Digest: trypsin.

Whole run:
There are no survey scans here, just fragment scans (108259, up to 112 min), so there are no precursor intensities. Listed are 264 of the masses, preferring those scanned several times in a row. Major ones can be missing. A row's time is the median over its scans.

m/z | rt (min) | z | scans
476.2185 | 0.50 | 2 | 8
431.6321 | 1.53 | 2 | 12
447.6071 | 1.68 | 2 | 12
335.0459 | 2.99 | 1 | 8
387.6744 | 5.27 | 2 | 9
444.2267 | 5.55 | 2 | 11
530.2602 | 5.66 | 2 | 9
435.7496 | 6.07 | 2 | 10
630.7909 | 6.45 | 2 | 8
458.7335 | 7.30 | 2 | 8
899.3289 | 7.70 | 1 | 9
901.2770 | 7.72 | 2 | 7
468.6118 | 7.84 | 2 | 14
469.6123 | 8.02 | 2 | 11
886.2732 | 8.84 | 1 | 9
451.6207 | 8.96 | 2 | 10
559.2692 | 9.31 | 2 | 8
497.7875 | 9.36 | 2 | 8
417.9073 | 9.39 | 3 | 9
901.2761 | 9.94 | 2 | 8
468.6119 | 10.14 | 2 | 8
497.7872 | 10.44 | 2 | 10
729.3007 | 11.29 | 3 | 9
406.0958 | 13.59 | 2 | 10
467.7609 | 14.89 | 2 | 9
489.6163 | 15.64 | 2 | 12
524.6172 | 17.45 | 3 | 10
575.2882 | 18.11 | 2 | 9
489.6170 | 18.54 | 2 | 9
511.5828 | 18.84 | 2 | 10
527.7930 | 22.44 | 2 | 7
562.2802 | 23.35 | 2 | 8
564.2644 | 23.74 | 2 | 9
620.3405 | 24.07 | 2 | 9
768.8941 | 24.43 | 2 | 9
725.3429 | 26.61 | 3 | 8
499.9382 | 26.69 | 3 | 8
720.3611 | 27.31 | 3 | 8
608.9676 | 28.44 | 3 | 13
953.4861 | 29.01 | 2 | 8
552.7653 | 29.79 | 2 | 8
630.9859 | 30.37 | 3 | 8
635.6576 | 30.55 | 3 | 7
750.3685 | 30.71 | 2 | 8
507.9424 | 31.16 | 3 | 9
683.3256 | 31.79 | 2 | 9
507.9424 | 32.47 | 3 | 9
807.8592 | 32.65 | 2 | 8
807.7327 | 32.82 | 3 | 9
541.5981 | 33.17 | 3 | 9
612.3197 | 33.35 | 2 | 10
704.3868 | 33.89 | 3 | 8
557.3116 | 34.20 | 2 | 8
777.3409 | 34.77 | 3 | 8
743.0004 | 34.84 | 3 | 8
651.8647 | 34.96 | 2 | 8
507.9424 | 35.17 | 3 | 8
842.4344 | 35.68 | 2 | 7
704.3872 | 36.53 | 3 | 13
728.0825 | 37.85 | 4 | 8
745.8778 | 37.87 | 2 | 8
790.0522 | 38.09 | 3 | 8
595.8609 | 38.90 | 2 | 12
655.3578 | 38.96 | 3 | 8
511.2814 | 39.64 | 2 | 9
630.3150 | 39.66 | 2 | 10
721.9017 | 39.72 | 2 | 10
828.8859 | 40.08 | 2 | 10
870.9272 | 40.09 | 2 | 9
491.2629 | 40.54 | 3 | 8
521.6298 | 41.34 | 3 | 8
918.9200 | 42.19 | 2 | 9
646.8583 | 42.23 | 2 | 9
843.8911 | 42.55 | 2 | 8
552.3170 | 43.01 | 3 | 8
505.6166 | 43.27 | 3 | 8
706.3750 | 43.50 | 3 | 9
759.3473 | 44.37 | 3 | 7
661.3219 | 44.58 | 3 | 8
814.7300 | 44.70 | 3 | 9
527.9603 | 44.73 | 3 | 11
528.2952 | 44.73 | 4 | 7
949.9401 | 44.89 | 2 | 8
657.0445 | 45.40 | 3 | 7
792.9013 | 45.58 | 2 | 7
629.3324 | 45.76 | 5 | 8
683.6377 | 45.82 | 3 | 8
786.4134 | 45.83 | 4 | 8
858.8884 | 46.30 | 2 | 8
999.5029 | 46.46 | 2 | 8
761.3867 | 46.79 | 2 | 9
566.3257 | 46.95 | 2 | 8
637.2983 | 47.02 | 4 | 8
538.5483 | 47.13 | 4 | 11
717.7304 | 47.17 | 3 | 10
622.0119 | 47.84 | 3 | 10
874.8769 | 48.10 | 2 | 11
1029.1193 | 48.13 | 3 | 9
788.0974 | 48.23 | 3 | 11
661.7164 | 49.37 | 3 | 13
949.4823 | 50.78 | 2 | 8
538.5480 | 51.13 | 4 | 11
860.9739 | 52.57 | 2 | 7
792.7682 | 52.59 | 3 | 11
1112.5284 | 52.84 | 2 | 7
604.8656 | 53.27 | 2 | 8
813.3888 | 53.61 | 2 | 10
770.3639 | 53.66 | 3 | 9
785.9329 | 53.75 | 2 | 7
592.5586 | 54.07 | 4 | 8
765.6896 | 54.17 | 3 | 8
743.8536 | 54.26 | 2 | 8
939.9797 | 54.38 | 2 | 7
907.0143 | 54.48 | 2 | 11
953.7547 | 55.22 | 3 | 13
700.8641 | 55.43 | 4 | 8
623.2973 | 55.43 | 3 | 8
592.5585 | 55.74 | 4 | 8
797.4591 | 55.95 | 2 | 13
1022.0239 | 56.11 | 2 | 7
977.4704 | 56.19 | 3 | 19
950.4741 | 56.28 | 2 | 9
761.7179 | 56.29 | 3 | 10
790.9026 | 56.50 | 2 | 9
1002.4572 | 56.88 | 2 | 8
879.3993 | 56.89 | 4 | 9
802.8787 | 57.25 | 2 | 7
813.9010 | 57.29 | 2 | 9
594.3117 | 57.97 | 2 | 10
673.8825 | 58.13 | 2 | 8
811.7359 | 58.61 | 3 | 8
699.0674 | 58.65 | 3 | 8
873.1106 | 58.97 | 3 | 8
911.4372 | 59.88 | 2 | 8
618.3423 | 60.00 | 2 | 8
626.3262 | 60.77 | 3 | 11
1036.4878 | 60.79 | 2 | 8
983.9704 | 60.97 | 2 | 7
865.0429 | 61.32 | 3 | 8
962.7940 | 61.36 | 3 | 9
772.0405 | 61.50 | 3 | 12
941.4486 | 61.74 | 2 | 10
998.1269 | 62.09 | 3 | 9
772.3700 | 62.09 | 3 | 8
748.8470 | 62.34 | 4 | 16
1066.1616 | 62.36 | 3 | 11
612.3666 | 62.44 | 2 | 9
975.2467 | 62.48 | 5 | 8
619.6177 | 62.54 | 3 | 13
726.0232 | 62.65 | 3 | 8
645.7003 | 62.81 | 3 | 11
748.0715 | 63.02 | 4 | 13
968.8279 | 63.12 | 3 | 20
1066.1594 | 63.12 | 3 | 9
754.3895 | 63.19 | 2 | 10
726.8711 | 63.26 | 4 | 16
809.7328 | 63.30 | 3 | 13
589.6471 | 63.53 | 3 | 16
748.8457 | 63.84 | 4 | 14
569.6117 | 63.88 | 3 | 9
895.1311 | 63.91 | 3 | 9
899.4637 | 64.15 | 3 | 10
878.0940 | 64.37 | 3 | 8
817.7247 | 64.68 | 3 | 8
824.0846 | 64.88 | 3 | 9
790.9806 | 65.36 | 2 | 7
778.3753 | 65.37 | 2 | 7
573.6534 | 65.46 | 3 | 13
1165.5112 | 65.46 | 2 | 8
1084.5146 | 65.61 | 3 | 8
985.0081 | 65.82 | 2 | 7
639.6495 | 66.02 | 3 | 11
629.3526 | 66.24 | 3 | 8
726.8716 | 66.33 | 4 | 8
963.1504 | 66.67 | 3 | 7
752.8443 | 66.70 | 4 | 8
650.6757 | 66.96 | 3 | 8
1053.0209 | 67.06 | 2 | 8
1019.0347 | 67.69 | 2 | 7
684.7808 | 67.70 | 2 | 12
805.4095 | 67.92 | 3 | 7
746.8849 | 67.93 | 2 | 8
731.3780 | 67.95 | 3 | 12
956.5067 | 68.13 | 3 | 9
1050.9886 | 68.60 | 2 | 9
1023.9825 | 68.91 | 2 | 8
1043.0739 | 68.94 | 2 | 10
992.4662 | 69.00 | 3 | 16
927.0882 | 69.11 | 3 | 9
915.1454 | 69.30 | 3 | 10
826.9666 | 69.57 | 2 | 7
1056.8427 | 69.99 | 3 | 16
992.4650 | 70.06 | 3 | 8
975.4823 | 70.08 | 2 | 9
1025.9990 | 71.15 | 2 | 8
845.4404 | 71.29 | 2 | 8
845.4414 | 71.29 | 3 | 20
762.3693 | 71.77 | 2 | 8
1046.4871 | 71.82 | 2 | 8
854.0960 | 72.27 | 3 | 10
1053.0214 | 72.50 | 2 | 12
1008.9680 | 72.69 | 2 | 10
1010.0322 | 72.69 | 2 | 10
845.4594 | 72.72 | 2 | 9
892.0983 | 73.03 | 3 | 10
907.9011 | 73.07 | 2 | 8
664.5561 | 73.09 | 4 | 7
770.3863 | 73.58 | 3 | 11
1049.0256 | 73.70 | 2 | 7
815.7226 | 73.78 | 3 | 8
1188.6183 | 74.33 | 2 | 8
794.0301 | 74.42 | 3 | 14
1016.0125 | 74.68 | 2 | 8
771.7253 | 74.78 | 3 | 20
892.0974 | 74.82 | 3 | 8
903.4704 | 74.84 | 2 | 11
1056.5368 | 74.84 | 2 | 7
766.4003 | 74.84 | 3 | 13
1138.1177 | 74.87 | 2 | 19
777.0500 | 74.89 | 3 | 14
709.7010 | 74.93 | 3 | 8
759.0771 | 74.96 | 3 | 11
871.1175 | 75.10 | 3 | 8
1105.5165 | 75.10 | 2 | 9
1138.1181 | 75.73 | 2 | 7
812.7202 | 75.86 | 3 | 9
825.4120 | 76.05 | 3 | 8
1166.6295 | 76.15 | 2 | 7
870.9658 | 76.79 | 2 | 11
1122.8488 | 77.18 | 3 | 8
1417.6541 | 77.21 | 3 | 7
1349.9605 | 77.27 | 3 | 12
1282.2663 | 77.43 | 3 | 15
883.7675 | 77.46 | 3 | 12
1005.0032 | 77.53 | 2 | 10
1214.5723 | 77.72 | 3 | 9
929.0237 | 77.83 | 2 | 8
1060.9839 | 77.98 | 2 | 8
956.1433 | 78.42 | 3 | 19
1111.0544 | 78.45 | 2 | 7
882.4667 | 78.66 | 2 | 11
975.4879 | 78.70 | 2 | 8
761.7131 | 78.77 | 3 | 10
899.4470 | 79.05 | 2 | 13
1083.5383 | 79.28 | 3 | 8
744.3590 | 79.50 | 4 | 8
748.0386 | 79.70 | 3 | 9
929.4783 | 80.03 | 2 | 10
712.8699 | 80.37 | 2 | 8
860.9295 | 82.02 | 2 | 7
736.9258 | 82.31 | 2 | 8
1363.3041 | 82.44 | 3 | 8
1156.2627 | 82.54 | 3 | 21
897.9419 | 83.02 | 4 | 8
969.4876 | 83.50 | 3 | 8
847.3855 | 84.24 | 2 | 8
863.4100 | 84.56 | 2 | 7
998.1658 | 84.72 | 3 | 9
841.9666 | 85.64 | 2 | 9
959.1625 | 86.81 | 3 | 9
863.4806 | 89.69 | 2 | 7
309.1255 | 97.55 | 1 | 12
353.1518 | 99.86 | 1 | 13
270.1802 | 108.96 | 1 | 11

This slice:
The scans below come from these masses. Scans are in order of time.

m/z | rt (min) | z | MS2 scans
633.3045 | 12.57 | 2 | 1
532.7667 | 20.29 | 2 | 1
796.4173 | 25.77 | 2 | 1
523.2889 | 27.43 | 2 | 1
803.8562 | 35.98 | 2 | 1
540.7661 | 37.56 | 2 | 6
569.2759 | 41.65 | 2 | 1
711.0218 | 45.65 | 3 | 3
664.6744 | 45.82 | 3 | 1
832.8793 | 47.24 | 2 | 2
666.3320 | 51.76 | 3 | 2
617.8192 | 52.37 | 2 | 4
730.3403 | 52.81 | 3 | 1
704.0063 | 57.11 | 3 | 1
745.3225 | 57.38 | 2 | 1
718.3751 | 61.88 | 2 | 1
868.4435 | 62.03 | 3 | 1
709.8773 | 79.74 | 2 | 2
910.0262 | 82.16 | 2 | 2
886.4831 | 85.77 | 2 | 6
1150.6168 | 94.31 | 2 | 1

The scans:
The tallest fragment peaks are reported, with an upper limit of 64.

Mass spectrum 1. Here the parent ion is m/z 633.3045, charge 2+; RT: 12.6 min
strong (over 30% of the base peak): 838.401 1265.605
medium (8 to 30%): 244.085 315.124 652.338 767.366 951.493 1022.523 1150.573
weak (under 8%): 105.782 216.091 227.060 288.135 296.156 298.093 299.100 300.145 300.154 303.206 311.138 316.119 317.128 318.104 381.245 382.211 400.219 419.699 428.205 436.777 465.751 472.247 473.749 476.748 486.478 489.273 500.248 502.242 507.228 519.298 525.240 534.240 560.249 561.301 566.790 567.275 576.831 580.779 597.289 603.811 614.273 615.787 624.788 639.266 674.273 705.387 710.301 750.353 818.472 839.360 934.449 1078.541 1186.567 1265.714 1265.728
Peaks accounted for:
* 303.206 = y2 +RK
* 489.273 = y4 +AD
* 652.338 = y5 +Y
* 767.366 = y6 +D
* 838.401 = y7 +A
* 419.699 = y7^2
* 951.493 = y8 +L
* 1022.523 = y9 +A
* 1150.573 = y10 +Q
* 315.124 = b3 +DQA
* 428.205 = b4 +L
* 614.273 = b6 +AD
* 560.249 = b10^2
* 400.219 = y3-18
* 472.247 = y4-17
* 750.353 = y6-17
* 934.449 = y8-17
* 566.790 = y10-18^2
* 567.275 = y10-17^2
* 227.060 = b2-17
* 624.788 = prec-17^2
* 1265.605 = prec
* 300.154 = int(LAD)
Best hit: DQALADYADRK
Confidence: firm, 99%

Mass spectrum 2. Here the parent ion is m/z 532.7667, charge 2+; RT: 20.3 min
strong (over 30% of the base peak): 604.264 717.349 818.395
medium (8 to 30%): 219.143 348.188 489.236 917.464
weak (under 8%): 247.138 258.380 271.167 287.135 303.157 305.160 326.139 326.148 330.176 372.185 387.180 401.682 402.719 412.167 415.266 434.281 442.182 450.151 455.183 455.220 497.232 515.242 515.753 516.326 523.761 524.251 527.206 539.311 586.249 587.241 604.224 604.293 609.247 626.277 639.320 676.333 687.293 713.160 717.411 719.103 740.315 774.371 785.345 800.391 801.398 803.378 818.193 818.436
Peaks accounted for:
* 489.236 = y4
* 604.264 = y5 +D
* 717.349 = y6 +L
* 818.395 = y7 +T
* 917.464 = y8 +V
* 348.188 = b3 +FVT
* 287.135 = y2-17
* 586.249 = y5-18
* 587.241 = y5-17
* 800.391 = y7-18
* 330.176 = b3-18
* 523.761 = prec-18^2
* 524.251 = prec-17^2
Best hit: FVTLDGQER
Confidence: firm, 99%

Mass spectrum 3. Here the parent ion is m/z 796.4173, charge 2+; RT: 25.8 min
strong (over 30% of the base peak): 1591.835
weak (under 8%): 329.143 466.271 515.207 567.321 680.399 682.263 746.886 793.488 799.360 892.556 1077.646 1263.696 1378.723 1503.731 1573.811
Peaks accounted for:
* 466.271 = y3 +YKR
* 567.321 = y4 +T
* 680.399 = y5 +L
* 793.488 = y6 +I
* 892.556 = y7 +V
* 1263.696 = y11
* 1378.723 = y12 +D
* 746.886 = y13^2 +N
* 329.143 = b3 +VND
* 515.207 = b5 +GE
* 799.360 = b8 +GQV
* 1591.835 = prec
Best hit: VNDGEGQVILTYKR
Confidence: good, 90%
Competing matches: VNDGEGQVLLTYKR (speculative, 5%)
These differ only by I and L, which have the same mass.

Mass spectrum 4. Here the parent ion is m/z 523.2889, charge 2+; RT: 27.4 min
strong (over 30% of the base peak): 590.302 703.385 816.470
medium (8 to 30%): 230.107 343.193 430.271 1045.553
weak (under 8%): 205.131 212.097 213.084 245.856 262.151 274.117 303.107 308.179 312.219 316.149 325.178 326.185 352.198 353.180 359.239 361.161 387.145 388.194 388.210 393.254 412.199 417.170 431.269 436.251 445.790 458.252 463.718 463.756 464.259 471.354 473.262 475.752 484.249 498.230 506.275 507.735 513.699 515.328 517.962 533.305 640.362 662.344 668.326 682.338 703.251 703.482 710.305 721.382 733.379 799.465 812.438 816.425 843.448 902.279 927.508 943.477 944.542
Peaks accounted for:
* 359.239 = y3 +AIR
* 430.271 = y4 +A
* 590.302 = y5 +C[Carbamidomethyl]
* 703.385 = y6 +I
* 352.198 = y6^2
* 816.470 = y7 +I
* 944.542 = y8 +Q
* 230.107 = b2 +TQ
* 343.193 = b3 +I
* 799.465 = y7-17
* 927.508 = y8-17
* 464.259 = y8-17^2
* 212.097 = b2-18
* 213.084 = b2-17
* 325.178 = b3-18
* 303.107 = int(C[Carbamidomethyl]AA)
Best hit: TQIIC[Carbamidomethyl]AAIR
Confidence: firm, 99%

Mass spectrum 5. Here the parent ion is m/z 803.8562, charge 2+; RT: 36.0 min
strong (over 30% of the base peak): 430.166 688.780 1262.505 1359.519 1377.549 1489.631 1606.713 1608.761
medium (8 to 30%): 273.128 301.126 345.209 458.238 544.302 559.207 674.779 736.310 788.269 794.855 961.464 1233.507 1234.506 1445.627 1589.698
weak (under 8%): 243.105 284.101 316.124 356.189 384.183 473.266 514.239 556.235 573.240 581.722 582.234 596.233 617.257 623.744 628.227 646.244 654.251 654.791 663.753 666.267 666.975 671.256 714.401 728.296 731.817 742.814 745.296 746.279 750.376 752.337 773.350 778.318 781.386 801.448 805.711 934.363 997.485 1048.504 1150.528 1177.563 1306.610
Peaks accounted for:
* 345.209 = y3 +NLV
* 473.266 = y5 +GA
* 544.302 = y6 +A
* 801.448 = y8 +KE
* 961.464 = y9 +C[Carbamidomethyl]
* 1048.504 = y10 +S
* 1177.563 = y11 +E
* 1306.610 = y12 +E
* 301.126 = b2 +NW
* 430.166 = b3 +E
* 559.207 = b4 +E
* 646.244 = b5 +S
* 934.363 = b7 +C[Carbamidomethyl]K
* 596.233 = b10^2 +EAG
* 1262.505 = b11 +A
* 688.780 = b12^2 +N
* 1489.631 = b13 +L
* 284.101 = b2-17
* 628.227 = b5-18
* 788.269 = b6-18
* 1359.519 = b12-17
* 736.310 = b13-18^2
* 273.128 = a2
* 1234.506 = a11
* 794.855 = prec-18^2
* 243.105 = int(GAN)
* 316.124 = int(WE)
* 356.189 = int(GANL)
Best hit: NWEESC[Carbamidomethyl]KEAGANLV
Confidence: firm, 99%

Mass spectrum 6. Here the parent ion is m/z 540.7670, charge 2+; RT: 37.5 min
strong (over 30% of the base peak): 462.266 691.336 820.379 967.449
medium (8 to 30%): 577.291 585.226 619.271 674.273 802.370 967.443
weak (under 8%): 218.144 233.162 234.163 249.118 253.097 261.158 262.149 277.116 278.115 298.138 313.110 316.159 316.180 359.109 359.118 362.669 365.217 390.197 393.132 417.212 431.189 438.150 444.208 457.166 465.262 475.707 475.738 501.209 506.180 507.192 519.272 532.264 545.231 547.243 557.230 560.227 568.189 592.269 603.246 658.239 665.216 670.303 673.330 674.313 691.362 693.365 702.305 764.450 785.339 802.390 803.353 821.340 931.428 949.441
Peaks accounted for:
* 365.217 = y3 +FAK
* 462.266 = y4 +P
* 577.291 = y5 +D
* 691.336 = y6 +N
* 820.379 = y7 +E
* 967.449 = y8 +F
* 261.158 = b2 +IF
* 390.197 = b3 +E
* 619.271 = b5 +ND
* 673.330 = y6-18
* 674.313 = y6-17
* 802.370 = y7-18
* 803.353 = y7-17
* 949.441 = y8-18
* 475.707 = y8-17^2
* 233.162 = a2
* 532.264 = prec-17^2
* 277.116 = int(FE)
* 359.118 = int(END)
* 431.189 = int(DPFA)
Best hit: IFENDPFAK
Confidence: firm, 99%

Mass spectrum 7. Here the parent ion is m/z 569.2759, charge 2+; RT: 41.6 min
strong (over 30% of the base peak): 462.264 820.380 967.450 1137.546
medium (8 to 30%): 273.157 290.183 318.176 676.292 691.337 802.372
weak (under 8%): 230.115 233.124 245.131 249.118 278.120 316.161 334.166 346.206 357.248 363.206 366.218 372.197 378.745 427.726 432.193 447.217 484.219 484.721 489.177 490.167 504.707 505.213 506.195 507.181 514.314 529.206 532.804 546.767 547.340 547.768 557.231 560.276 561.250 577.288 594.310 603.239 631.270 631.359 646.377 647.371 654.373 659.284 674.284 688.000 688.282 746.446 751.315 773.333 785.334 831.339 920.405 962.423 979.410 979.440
Relative to scan 6, this peptide measures about 57.02 Da heavier. Shared peaks include that scan's y4, y5, y6, y7 and y8. Shifted by that mass: scan 6's b2 to 318.176, b3 to 447.217, b5 to 676.292.
Peaks accounted for:
* 462.264 = y4
* 577.288 = y5 +D
* 691.337 = y6 +N
* 820.380 = y7 +E
* 967.450 = y8 +F
* 484.219 = y8^2
* 318.176 = b2 +[Carbamidomethyl]-IF
* 447.217 = b3 +E
* 561.250 = b4 +N
* 676.292 = b5 +D
* 773.333 = b6 +P
* 920.405 = b7 +F
* 802.372 = y7-18
* 290.183 = a2
* 560.276 = prec-18^2
* 1137.546 = prec
* 316.161 = int(PFA)
* 484.721 = y8^2 13C
Best hit: [Carbamidomethyl]-IFENDPFAK
Confidence: good, 85%

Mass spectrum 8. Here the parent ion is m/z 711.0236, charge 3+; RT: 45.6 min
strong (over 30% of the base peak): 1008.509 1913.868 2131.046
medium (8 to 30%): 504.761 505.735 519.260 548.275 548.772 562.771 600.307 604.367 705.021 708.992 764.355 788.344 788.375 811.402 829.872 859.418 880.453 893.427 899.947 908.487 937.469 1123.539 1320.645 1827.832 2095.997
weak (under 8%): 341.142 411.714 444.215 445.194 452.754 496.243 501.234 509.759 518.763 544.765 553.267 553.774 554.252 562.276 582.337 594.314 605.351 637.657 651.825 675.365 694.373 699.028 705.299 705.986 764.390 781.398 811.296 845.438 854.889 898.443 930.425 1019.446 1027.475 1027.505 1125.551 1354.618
Peaks accounted for:
* 604.367 = y6
* 764.390 = y7 +C[Carbamidomethyl]
* 1008.509 = y9 +PF
* 504.761 = y9^2
* 548.275 = y10^2 +S
* 1320.645 = y12 +PQ
* 444.215 = b4
* 600.307 = b5 +R
* 811.402 = b7 +PN
* 518.763 = b9^2 +PQ
* 1123.539 = b10 +S
* 562.276 = b10^2
* 764.355 = b13^2 +PFC[Carbamidomethyl]
* 496.243 = y9-17^2
* 651.825 = y12-18^2
* 899.947 = y16-17^2
* 509.759 = b9-18^2
* 553.267 = b10-18^2
* 553.774 = b10-17^2
* 705.021 = prec-18^3
* 2131.046 = prec
* 548.772 = y10^2 13C
Best hit: SDLQRPNPQSPFC[Carbamidomethyl]VASSLK
Confidence: good, 90%

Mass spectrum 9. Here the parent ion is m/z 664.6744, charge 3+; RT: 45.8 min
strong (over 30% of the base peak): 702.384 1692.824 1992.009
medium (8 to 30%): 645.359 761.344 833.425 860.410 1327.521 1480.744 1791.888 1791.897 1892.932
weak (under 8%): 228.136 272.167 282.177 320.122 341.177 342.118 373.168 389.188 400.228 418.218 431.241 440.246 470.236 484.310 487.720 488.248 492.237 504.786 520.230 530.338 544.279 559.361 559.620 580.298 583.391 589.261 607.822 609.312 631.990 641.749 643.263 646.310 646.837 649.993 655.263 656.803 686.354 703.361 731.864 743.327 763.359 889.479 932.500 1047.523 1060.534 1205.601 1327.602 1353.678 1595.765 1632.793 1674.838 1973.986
Peaks accounted for:
* 530.338 = y4
* 645.359 = y5 +D
* 702.384 = y6 +G
* 833.425 = y7 +M
* 932.500 = y8 +V
* 1047.523 = y9 +D
* 1205.601 = y11 +TG
* 1480.744 = y13 +KF
* 1595.765 = y14 +D
* 1692.824 = y15 +P
* 1791.897 = y16 +V
* 1892.932 = y17 +T
* 1060.534 = b10
* 580.298 = b11^2 +V
* 400.228 = y3-17
* 731.864 = y13-18^2
* 1674.838 = y15-18
* 282.177 = b3-18
* 1992.009 = prec
* 341.177 = int(PDK)
* 373.168 = int(TGDV)
* 440.246 = int(VPDK)
* 488.248 = int(PDKF)
* 646.310 = int(PDKFTG)
Best hit: VTVPDKFTGDVMGDLNKR
Confidence: firm, 99%

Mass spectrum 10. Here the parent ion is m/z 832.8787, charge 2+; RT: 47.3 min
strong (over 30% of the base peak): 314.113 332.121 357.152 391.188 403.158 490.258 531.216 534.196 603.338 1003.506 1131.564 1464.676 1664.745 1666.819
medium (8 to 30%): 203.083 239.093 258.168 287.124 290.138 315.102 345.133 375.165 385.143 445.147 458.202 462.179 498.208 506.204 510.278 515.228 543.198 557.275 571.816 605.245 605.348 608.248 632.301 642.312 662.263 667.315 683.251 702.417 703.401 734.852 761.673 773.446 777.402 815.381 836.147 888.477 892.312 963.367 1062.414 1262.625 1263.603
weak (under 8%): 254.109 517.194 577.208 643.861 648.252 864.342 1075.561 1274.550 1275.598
Peaks accounted for:
* 391.188 = y3 +TDR
* 490.258 = y4 +V
* 603.338 = y5 +L
* 702.417 = y6 +V
* 773.446 = y7 +A
* 888.477 = y8 +D
* 1003.506 = y9 +D
* 1131.564 = y11 +GA
* 1262.625 = y12 +M
* 667.315 = y13^2 +A
* 1464.676 = y14 +M
* 332.121 = b3 +EAM
* 403.158 = b4 +A
* 534.196 = b5 +M
* 662.263 = b7 +GA
* 892.312 = b9 +DD
* 963.367 = b10 +A
* 1062.414 = b11 +V
* 1274.550 = b13 +LV
* 557.275 = y11-18^2
* 314.113 = b3-18
* 375.165 = a4
* 506.204 = a5
* 1664.745 = prec
* 203.083 = int(AM)
Best hit: EAMAMGADDAVLVTDR
Confidence: firm, 99%

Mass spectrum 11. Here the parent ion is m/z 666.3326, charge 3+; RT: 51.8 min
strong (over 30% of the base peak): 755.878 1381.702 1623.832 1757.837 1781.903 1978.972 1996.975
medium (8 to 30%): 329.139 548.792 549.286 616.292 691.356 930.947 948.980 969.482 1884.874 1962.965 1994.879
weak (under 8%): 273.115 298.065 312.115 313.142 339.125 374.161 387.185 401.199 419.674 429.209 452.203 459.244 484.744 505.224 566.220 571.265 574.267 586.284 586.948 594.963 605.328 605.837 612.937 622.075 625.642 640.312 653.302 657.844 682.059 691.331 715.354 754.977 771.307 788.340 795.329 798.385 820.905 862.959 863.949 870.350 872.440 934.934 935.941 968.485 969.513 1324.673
Peaks accounted for:
* 968.485 = y8
* 484.744 = y8^2
* 548.792 = y9^2 +K
* 605.328 = y10^2 +I
* 1324.673 = y11 +D
* 1381.702 = y12 +G
* 691.356 = y12^2
* 755.878 = y13^2 +E
* 1623.832 = y14 +L
* 1781.903 = y16 +GT
* 273.115 = b3 +TNG
* 374.161 = b4 +T
* 616.292 = b6 +LE
* 788.340 = b8 +GD
* 771.307 = b8-17
* 387.185 = int(GDIT)
* 401.199 = int(GTLE)
Best hit: TNGTLEGDIKPGDITFYR
Confidence: firm, 99%

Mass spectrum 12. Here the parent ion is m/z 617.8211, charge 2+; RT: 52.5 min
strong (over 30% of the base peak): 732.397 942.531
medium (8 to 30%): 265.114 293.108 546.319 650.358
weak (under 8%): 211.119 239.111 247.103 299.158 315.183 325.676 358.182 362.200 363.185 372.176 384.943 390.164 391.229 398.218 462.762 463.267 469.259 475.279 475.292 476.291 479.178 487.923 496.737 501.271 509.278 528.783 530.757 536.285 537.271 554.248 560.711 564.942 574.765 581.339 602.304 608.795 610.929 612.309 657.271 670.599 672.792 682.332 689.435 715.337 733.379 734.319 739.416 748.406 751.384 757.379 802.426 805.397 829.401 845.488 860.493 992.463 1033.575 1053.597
Peaks accounted for:
* 362.200 = y4
* 475.292 = y5 +I
* 546.319 = y6 +A
* 732.397 = y7 +W
* 845.488 = y8 +I
* 942.531 = y9 +P
* 536.285 = y10^2 +E
* 293.108 = b2 +YE
* 390.164 = b3 +P
* 462.762 = y9-18^2
* 463.267 = y9-17^2
* 265.114 = a2
* 581.339 = int(PIWAI)
Best hit: YEPIWAIGTGK
Confidence: firm, 99%

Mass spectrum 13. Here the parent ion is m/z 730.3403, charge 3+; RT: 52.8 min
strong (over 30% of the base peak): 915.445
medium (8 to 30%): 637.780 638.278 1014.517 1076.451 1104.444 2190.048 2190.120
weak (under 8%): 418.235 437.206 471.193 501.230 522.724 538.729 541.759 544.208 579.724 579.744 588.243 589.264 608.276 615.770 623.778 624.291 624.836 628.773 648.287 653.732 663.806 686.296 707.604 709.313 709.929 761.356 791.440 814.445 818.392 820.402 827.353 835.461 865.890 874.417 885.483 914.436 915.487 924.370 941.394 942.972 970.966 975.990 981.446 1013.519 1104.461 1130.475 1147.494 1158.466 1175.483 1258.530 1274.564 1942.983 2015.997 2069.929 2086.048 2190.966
Peaks accounted for:
* 418.235 = y4
* 648.287 = y6 +DD
* 818.392 = y8 +GL
* 915.445 = y9 +P
* 1014.517 = y10 +V
* 820.402 = y16^2
* 827.353 = b6
* 941.394 = b8 +GG
* 471.193 = b8^2
* 1104.461 = b9 +Y
* 1175.483 = b10 +A
* 588.243 = b10^2
* 1274.564 = b11 +V
* 637.780 = b11^2
* 686.296 = b12^2 +P
* 924.370 = b8-17
* 544.208 = b9-17^2
* 1158.466 = b10-17
* 579.744 = b10-17^2
* 628.773 = b11-18^2
* 1076.451 = a9
* 1147.494 = a10
* 638.278 = b11^2 13C
Best hit: MRDFYNGGYAVPGLDDTAAR
Confidence: good, 90%

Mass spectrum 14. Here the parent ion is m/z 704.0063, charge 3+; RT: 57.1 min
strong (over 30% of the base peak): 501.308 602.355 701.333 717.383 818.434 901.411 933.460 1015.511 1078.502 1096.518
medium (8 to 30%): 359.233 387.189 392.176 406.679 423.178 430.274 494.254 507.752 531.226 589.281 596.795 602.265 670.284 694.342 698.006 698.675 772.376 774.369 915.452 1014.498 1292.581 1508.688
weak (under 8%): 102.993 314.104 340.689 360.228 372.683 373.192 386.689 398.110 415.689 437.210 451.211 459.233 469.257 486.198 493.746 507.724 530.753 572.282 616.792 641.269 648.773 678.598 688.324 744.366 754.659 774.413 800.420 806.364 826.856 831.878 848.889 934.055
Peaks accounted for:
* 359.233 = y3 +AIR
* 430.274 = y4 +A
* 501.308 = y5 +A
* 602.355 = y6 +T
* 717.383 = y7 +D
* 818.434 = y8 +T
* 933.460 = y9 +D
* 1096.518 = y10 +Y
* 602.265 = b5
* 701.333 = b6 +V
* 772.376 = b7 +A
* 386.689 = b7^2
* 901.411 = b8 +E
* 451.211 = b8^2
* 1014.498 = b9 +I
* 507.752 = b9^2
* 589.281 = b10^2 +Y
* 1292.581 = b11 +D
* 800.420 = y8-18
* 915.452 = y9-18
* 1078.502 = y10-18
* 596.795 = y11-17^2
* 688.324 = b12-18^2
* 831.878 = b15-18^2
* 698.006 = prec-18^3
* 392.176 = int(IYD)
Best hit: GIRDC[Carbamidomethyl]VAEIYDTDTAAAIR
Confidence: firm, 99%

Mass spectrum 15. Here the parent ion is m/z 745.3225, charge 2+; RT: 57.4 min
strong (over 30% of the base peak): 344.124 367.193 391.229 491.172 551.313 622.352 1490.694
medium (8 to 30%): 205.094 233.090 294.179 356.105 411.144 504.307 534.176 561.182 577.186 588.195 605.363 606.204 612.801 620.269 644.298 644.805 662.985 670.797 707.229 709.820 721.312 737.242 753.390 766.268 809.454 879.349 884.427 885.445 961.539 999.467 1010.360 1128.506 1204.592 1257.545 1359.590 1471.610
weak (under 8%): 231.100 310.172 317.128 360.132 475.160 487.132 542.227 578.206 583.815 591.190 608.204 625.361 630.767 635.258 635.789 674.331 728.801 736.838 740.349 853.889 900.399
Peaks accounted for:
* 310.172 = y2 +YK
* 367.193 = y3 +G
* 551.313 = y5 +AI
* 622.352 = y6 +A
* 753.390 = y7 +M
* 884.427 = y8 +M
* 999.467 = y9 +D
* 1128.506 = y10 +E
* 1257.545 = y11 +E
* 233.090 = b2 +MT
* 491.172 = b4 +EE
* 606.204 = b5 +D
* 737.242 = b6 +M
* 1010.360 = b9 +MAA
* 620.269 = y11-18^2
* 670.797 = y12-18^2
* 344.124 = b3-18
* 588.195 = b5-18
* 578.206 = a5
* 475.160 = int(TEED)
Best hit: MTEEDMMAAIGYK
Confidence: firm, 99%

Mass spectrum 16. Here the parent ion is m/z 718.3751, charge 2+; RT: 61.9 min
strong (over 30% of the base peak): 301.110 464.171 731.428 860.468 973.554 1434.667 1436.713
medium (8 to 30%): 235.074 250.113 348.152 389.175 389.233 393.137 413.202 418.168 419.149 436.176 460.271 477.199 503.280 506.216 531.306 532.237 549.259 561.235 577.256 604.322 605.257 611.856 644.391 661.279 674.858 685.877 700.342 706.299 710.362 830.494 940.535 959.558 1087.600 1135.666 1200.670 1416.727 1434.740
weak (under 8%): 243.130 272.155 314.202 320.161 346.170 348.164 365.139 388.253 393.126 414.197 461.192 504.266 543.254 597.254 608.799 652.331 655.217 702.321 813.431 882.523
Peaks accounted for:
* 388.253 = y3 +IQK
* 503.280 = y4 +D
* 604.322 = y5 +T
* 830.494 = y7 +IL
* 1087.600 = y9 +EQ
* 1200.670 = y10 +L
* 235.074 = b2 +SM[Oxidation]
* 477.199 = b4 +LE
* 605.257 = b5 +Q
* 940.535 = y8-18
* 413.202 = b4-64
* 320.161 = a3
* 685.877 = prec-64^2
* 1434.740 = prec
Best hit: SM[Oxidation]LEQILTDIQK with an M+1 precursor
Confidence: firm, 99%

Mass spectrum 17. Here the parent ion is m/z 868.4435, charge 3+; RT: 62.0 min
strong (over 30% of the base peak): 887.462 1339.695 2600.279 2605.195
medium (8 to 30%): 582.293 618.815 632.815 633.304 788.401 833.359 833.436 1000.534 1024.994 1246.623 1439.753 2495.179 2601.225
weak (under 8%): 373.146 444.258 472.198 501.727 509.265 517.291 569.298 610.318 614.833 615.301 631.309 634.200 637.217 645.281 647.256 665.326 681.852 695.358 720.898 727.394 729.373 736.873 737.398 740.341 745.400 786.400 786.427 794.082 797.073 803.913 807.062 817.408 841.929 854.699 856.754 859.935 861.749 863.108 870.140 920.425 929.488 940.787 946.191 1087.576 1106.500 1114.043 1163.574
Peaks accounted for:
* 517.291 = y4
* 887.462 = y7 +PC[Carbamidomethyl]L
* 1339.695 = y12
* 1087.576 = y20^2
* 729.373 = b7
* 929.488 = b9 +SL
* 1000.534 = b10 +A
* 1163.574 = b11 +Y
* 582.293 = b11^2
* 632.815 = b12^2 +T
* 1246.623 = b12-18
* 786.400 = b16-17^2
Best hit: VDSKDALSLAYTPGVAQPC[Carbamidomethyl]LEIQK
Confidence: good, 90%

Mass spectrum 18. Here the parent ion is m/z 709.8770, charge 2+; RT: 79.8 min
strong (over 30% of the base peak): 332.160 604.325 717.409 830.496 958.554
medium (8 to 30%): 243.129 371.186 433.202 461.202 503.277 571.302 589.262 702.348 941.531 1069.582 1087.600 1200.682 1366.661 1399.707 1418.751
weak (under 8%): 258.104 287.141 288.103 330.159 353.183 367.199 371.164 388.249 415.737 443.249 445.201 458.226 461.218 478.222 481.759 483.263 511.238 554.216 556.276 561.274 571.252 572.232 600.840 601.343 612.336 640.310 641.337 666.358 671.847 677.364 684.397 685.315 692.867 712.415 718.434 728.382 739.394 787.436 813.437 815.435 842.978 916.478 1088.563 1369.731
Peaks accounted for:
* 388.249 = y3 +IQK
* 503.277 = y4 +D
* 604.325 = y5 +T
* 717.409 = y6 +L
* 830.496 = y7 +I
* 958.554 = y8 +Q
* 1087.600 = y9 +E
* 1200.682 = y10 +L
* 600.840 = y10^2
* 666.358 = y11^2 +M
* 332.160 = b3 +SML
* 461.202 = b4 +E
* 589.262 = b5 +Q
* 702.348 = b6 +I
* 815.435 = b7 +L
* 916.478 = b8 +T
* 941.531 = y8-17
* 1069.582 = y9-18
* 571.252 = b5-18
* 572.232 = b5-17
* 685.315 = b6-17
* 787.436 = a7
* 1418.751 = prec
* 258.104 = int(EQ)
* 443.249 = int(ILTD)
Best hit: SMLEQILTDIQK
Confidence: firm, 99%

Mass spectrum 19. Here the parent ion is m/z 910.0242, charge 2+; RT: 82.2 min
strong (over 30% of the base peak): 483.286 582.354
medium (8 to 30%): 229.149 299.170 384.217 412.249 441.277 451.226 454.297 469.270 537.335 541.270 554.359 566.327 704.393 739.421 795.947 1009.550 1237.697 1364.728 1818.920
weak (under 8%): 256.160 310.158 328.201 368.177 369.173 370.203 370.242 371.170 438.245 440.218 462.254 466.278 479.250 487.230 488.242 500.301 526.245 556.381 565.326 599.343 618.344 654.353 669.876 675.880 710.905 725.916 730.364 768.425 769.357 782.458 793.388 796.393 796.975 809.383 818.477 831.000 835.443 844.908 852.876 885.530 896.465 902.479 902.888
Peaks accounted for:
* 229.149 = y2 +PI
* 1237.697 = y11
* 704.393 = y13^2 +AV
* 768.425 = y14^2 +Q
* 412.249 = b4
* 483.286 = b5 +A
* 582.354 = b6 +V
* 618.344 = b12^2
* 1364.728 = b13 +E
* 795.947 = b15^2 +LL
* 565.326 = b6-17
* 554.359 = a6
* 370.203 = int(AVQA)
* 526.245 = int(PELAD)
Best hit: IAVQAVPELADKELLPI
Confidence: firm, 99%

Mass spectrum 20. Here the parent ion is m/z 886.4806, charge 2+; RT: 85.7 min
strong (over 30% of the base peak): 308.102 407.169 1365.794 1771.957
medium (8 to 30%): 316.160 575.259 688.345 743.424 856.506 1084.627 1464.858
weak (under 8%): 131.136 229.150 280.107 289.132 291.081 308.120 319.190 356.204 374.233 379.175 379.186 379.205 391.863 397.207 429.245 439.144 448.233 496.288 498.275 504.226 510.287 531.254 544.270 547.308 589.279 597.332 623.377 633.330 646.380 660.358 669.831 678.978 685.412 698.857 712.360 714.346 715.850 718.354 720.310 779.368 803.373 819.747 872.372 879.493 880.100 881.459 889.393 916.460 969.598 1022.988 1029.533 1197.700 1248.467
Peaks accounted for:
* 319.190 = y3 +ATK
* 448.233 = y4 +E
* 547.308 = y5 +V
* 646.380 = y6 +V
* 743.424 = y7 +P
* 856.506 = y8 +I
* 969.598 = y9 +I
* 1084.627 = y10 +D
* 1197.700 = y11 +I
* 1365.794 = y13 +PA
* 1464.858 = y14 +V
* 308.102 = b2 +FC[Carbamidomethyl]
* 407.169 = b3 +V
* 504.226 = b4 +P
* 575.259 = b5 +A
* 688.345 = b6 +I
* 803.373 = b7 +D
* 916.460 = b8 +I
* 1029.533 = b9 +I
* 280.107 = a2
* 379.175 = a3
* 1771.957 = prec
* 397.207 = int(PAID)
* 510.287 = int(PAIDI)
* 623.377 = int(PAIDII)
Best hit: FC[Carbamidomethyl]VPAIDIIPVVEATK
Confidence: firm, 99%

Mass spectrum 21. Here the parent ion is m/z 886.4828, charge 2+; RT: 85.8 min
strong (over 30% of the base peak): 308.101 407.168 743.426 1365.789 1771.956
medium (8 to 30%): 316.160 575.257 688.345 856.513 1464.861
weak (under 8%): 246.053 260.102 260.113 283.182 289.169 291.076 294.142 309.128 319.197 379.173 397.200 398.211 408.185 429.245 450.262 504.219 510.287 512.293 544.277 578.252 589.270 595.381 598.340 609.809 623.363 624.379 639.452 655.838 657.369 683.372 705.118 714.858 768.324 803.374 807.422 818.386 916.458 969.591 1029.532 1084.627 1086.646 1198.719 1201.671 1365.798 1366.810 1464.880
The same precursor as scan 20 and at about the same time. The peaks in common include scan 20's b9, y3, y7, y8, y9, y10, y13 and y14.
Peaks accounted for:
* 319.197 = y3 +ATK
* 743.426 = y7
* 856.513 = y8 +I
* 969.591 = y9 +I
* 1084.627 = y10 +D
* 1365.798 = y13 +PAI
* 1464.861 = y14 +V
* 308.101 = b2 +FC[Carbamidomethyl]
* 407.168 = b3 +V
* 504.219 = b4 +P
* 575.257 = b5 +A
* 688.345 = b6 +I
* 803.374 = b7 +D
* 916.458 = b8 +I
* 1029.532 = b9 +I
* 379.173 = a3
* 1771.956 = prec
* 510.287 = int(PAIDI)
* 1366.810 = y13 13C
Best hit: FC[Carbamidomethyl]VPAIDIIPVVEATK
Confidence: firm, 99%

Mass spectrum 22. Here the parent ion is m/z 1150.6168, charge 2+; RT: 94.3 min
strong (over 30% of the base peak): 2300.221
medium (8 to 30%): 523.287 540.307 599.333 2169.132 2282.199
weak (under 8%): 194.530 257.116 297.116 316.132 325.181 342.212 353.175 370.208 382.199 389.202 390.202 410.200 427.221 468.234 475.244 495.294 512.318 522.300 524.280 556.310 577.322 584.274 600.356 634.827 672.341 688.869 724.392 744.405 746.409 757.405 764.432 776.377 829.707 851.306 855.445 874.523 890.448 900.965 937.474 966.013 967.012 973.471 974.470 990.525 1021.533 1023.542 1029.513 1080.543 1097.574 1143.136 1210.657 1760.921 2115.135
Peaks accounted for:
* 389.202 = y3 +EQI
* 599.333 = y5 +PL
* 746.409 = y6 +F
* 1760.921 = y15
* 966.013 = y17^2 +GL
* 2115.135 = y19 +AI
* 370.208 = b4
* 540.307 = b6 +GL
* 855.445 = b9 +PMS
* 1097.574 = b11 +EL
* 1210.657 = b12 +I
* 2169.132 = b20
* 353.175 = b4-17
* 410.200 = b5-17
* 522.300 = b6-18
* 523.287 = b6-17
* 1080.543 = b11-17
* 342.212 = a4
* 512.318 = a6
* 2300.221 = prec
* 316.132 = int(PMS)
Best hit: ANAIGLPMSELITDKFPLEQI
Confidence: firm, 98%

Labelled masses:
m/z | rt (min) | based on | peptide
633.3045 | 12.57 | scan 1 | DQALADYADRK
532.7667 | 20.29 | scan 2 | FVTLDGQER
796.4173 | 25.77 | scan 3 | VNDGEGQVILTYKR
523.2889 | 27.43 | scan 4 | TQIIC[Carbamidomethyl]AAIR
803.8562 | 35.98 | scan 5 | NWEESC[Carbamidomethyl]KEAGANLV
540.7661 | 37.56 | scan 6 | IFENDPFAK
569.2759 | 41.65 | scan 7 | [Carbamidomethyl]-IFENDPFAK
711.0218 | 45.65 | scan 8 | SDLQRPNPQSPFC[Carbamidomethyl]VASSLK
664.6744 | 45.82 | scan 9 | VTVPDKFTGDVMGDLNKR
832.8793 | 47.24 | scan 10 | EAMAMGADDAVLVTDR
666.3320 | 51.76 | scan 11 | TNGTLEGDIKPGDITFYR
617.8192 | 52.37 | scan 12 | YEPIWAIGTGK
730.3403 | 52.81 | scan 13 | MRDFYNGGYAVPGLDDTAAR
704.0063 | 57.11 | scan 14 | GIRDC[Carbamidomethyl]VAEIYDTDTAAAIR
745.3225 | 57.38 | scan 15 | MTEEDMMAAIGYK
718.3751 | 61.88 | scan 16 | SM[Oxidation]LEQILTDIQK with an M+1 precursor
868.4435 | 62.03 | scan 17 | VDSKDALSLAYTPGVAQPC[Carbamidomethyl]LEIQK
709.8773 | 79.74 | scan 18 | SMLEQILTDIQK
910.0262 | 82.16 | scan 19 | IAVQAVPELADKELLPI
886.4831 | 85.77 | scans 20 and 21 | FC[Carbamidomethyl]VPAIDIIPVVEATK
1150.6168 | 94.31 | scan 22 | ANAIGLPMSELITDKFPLEQI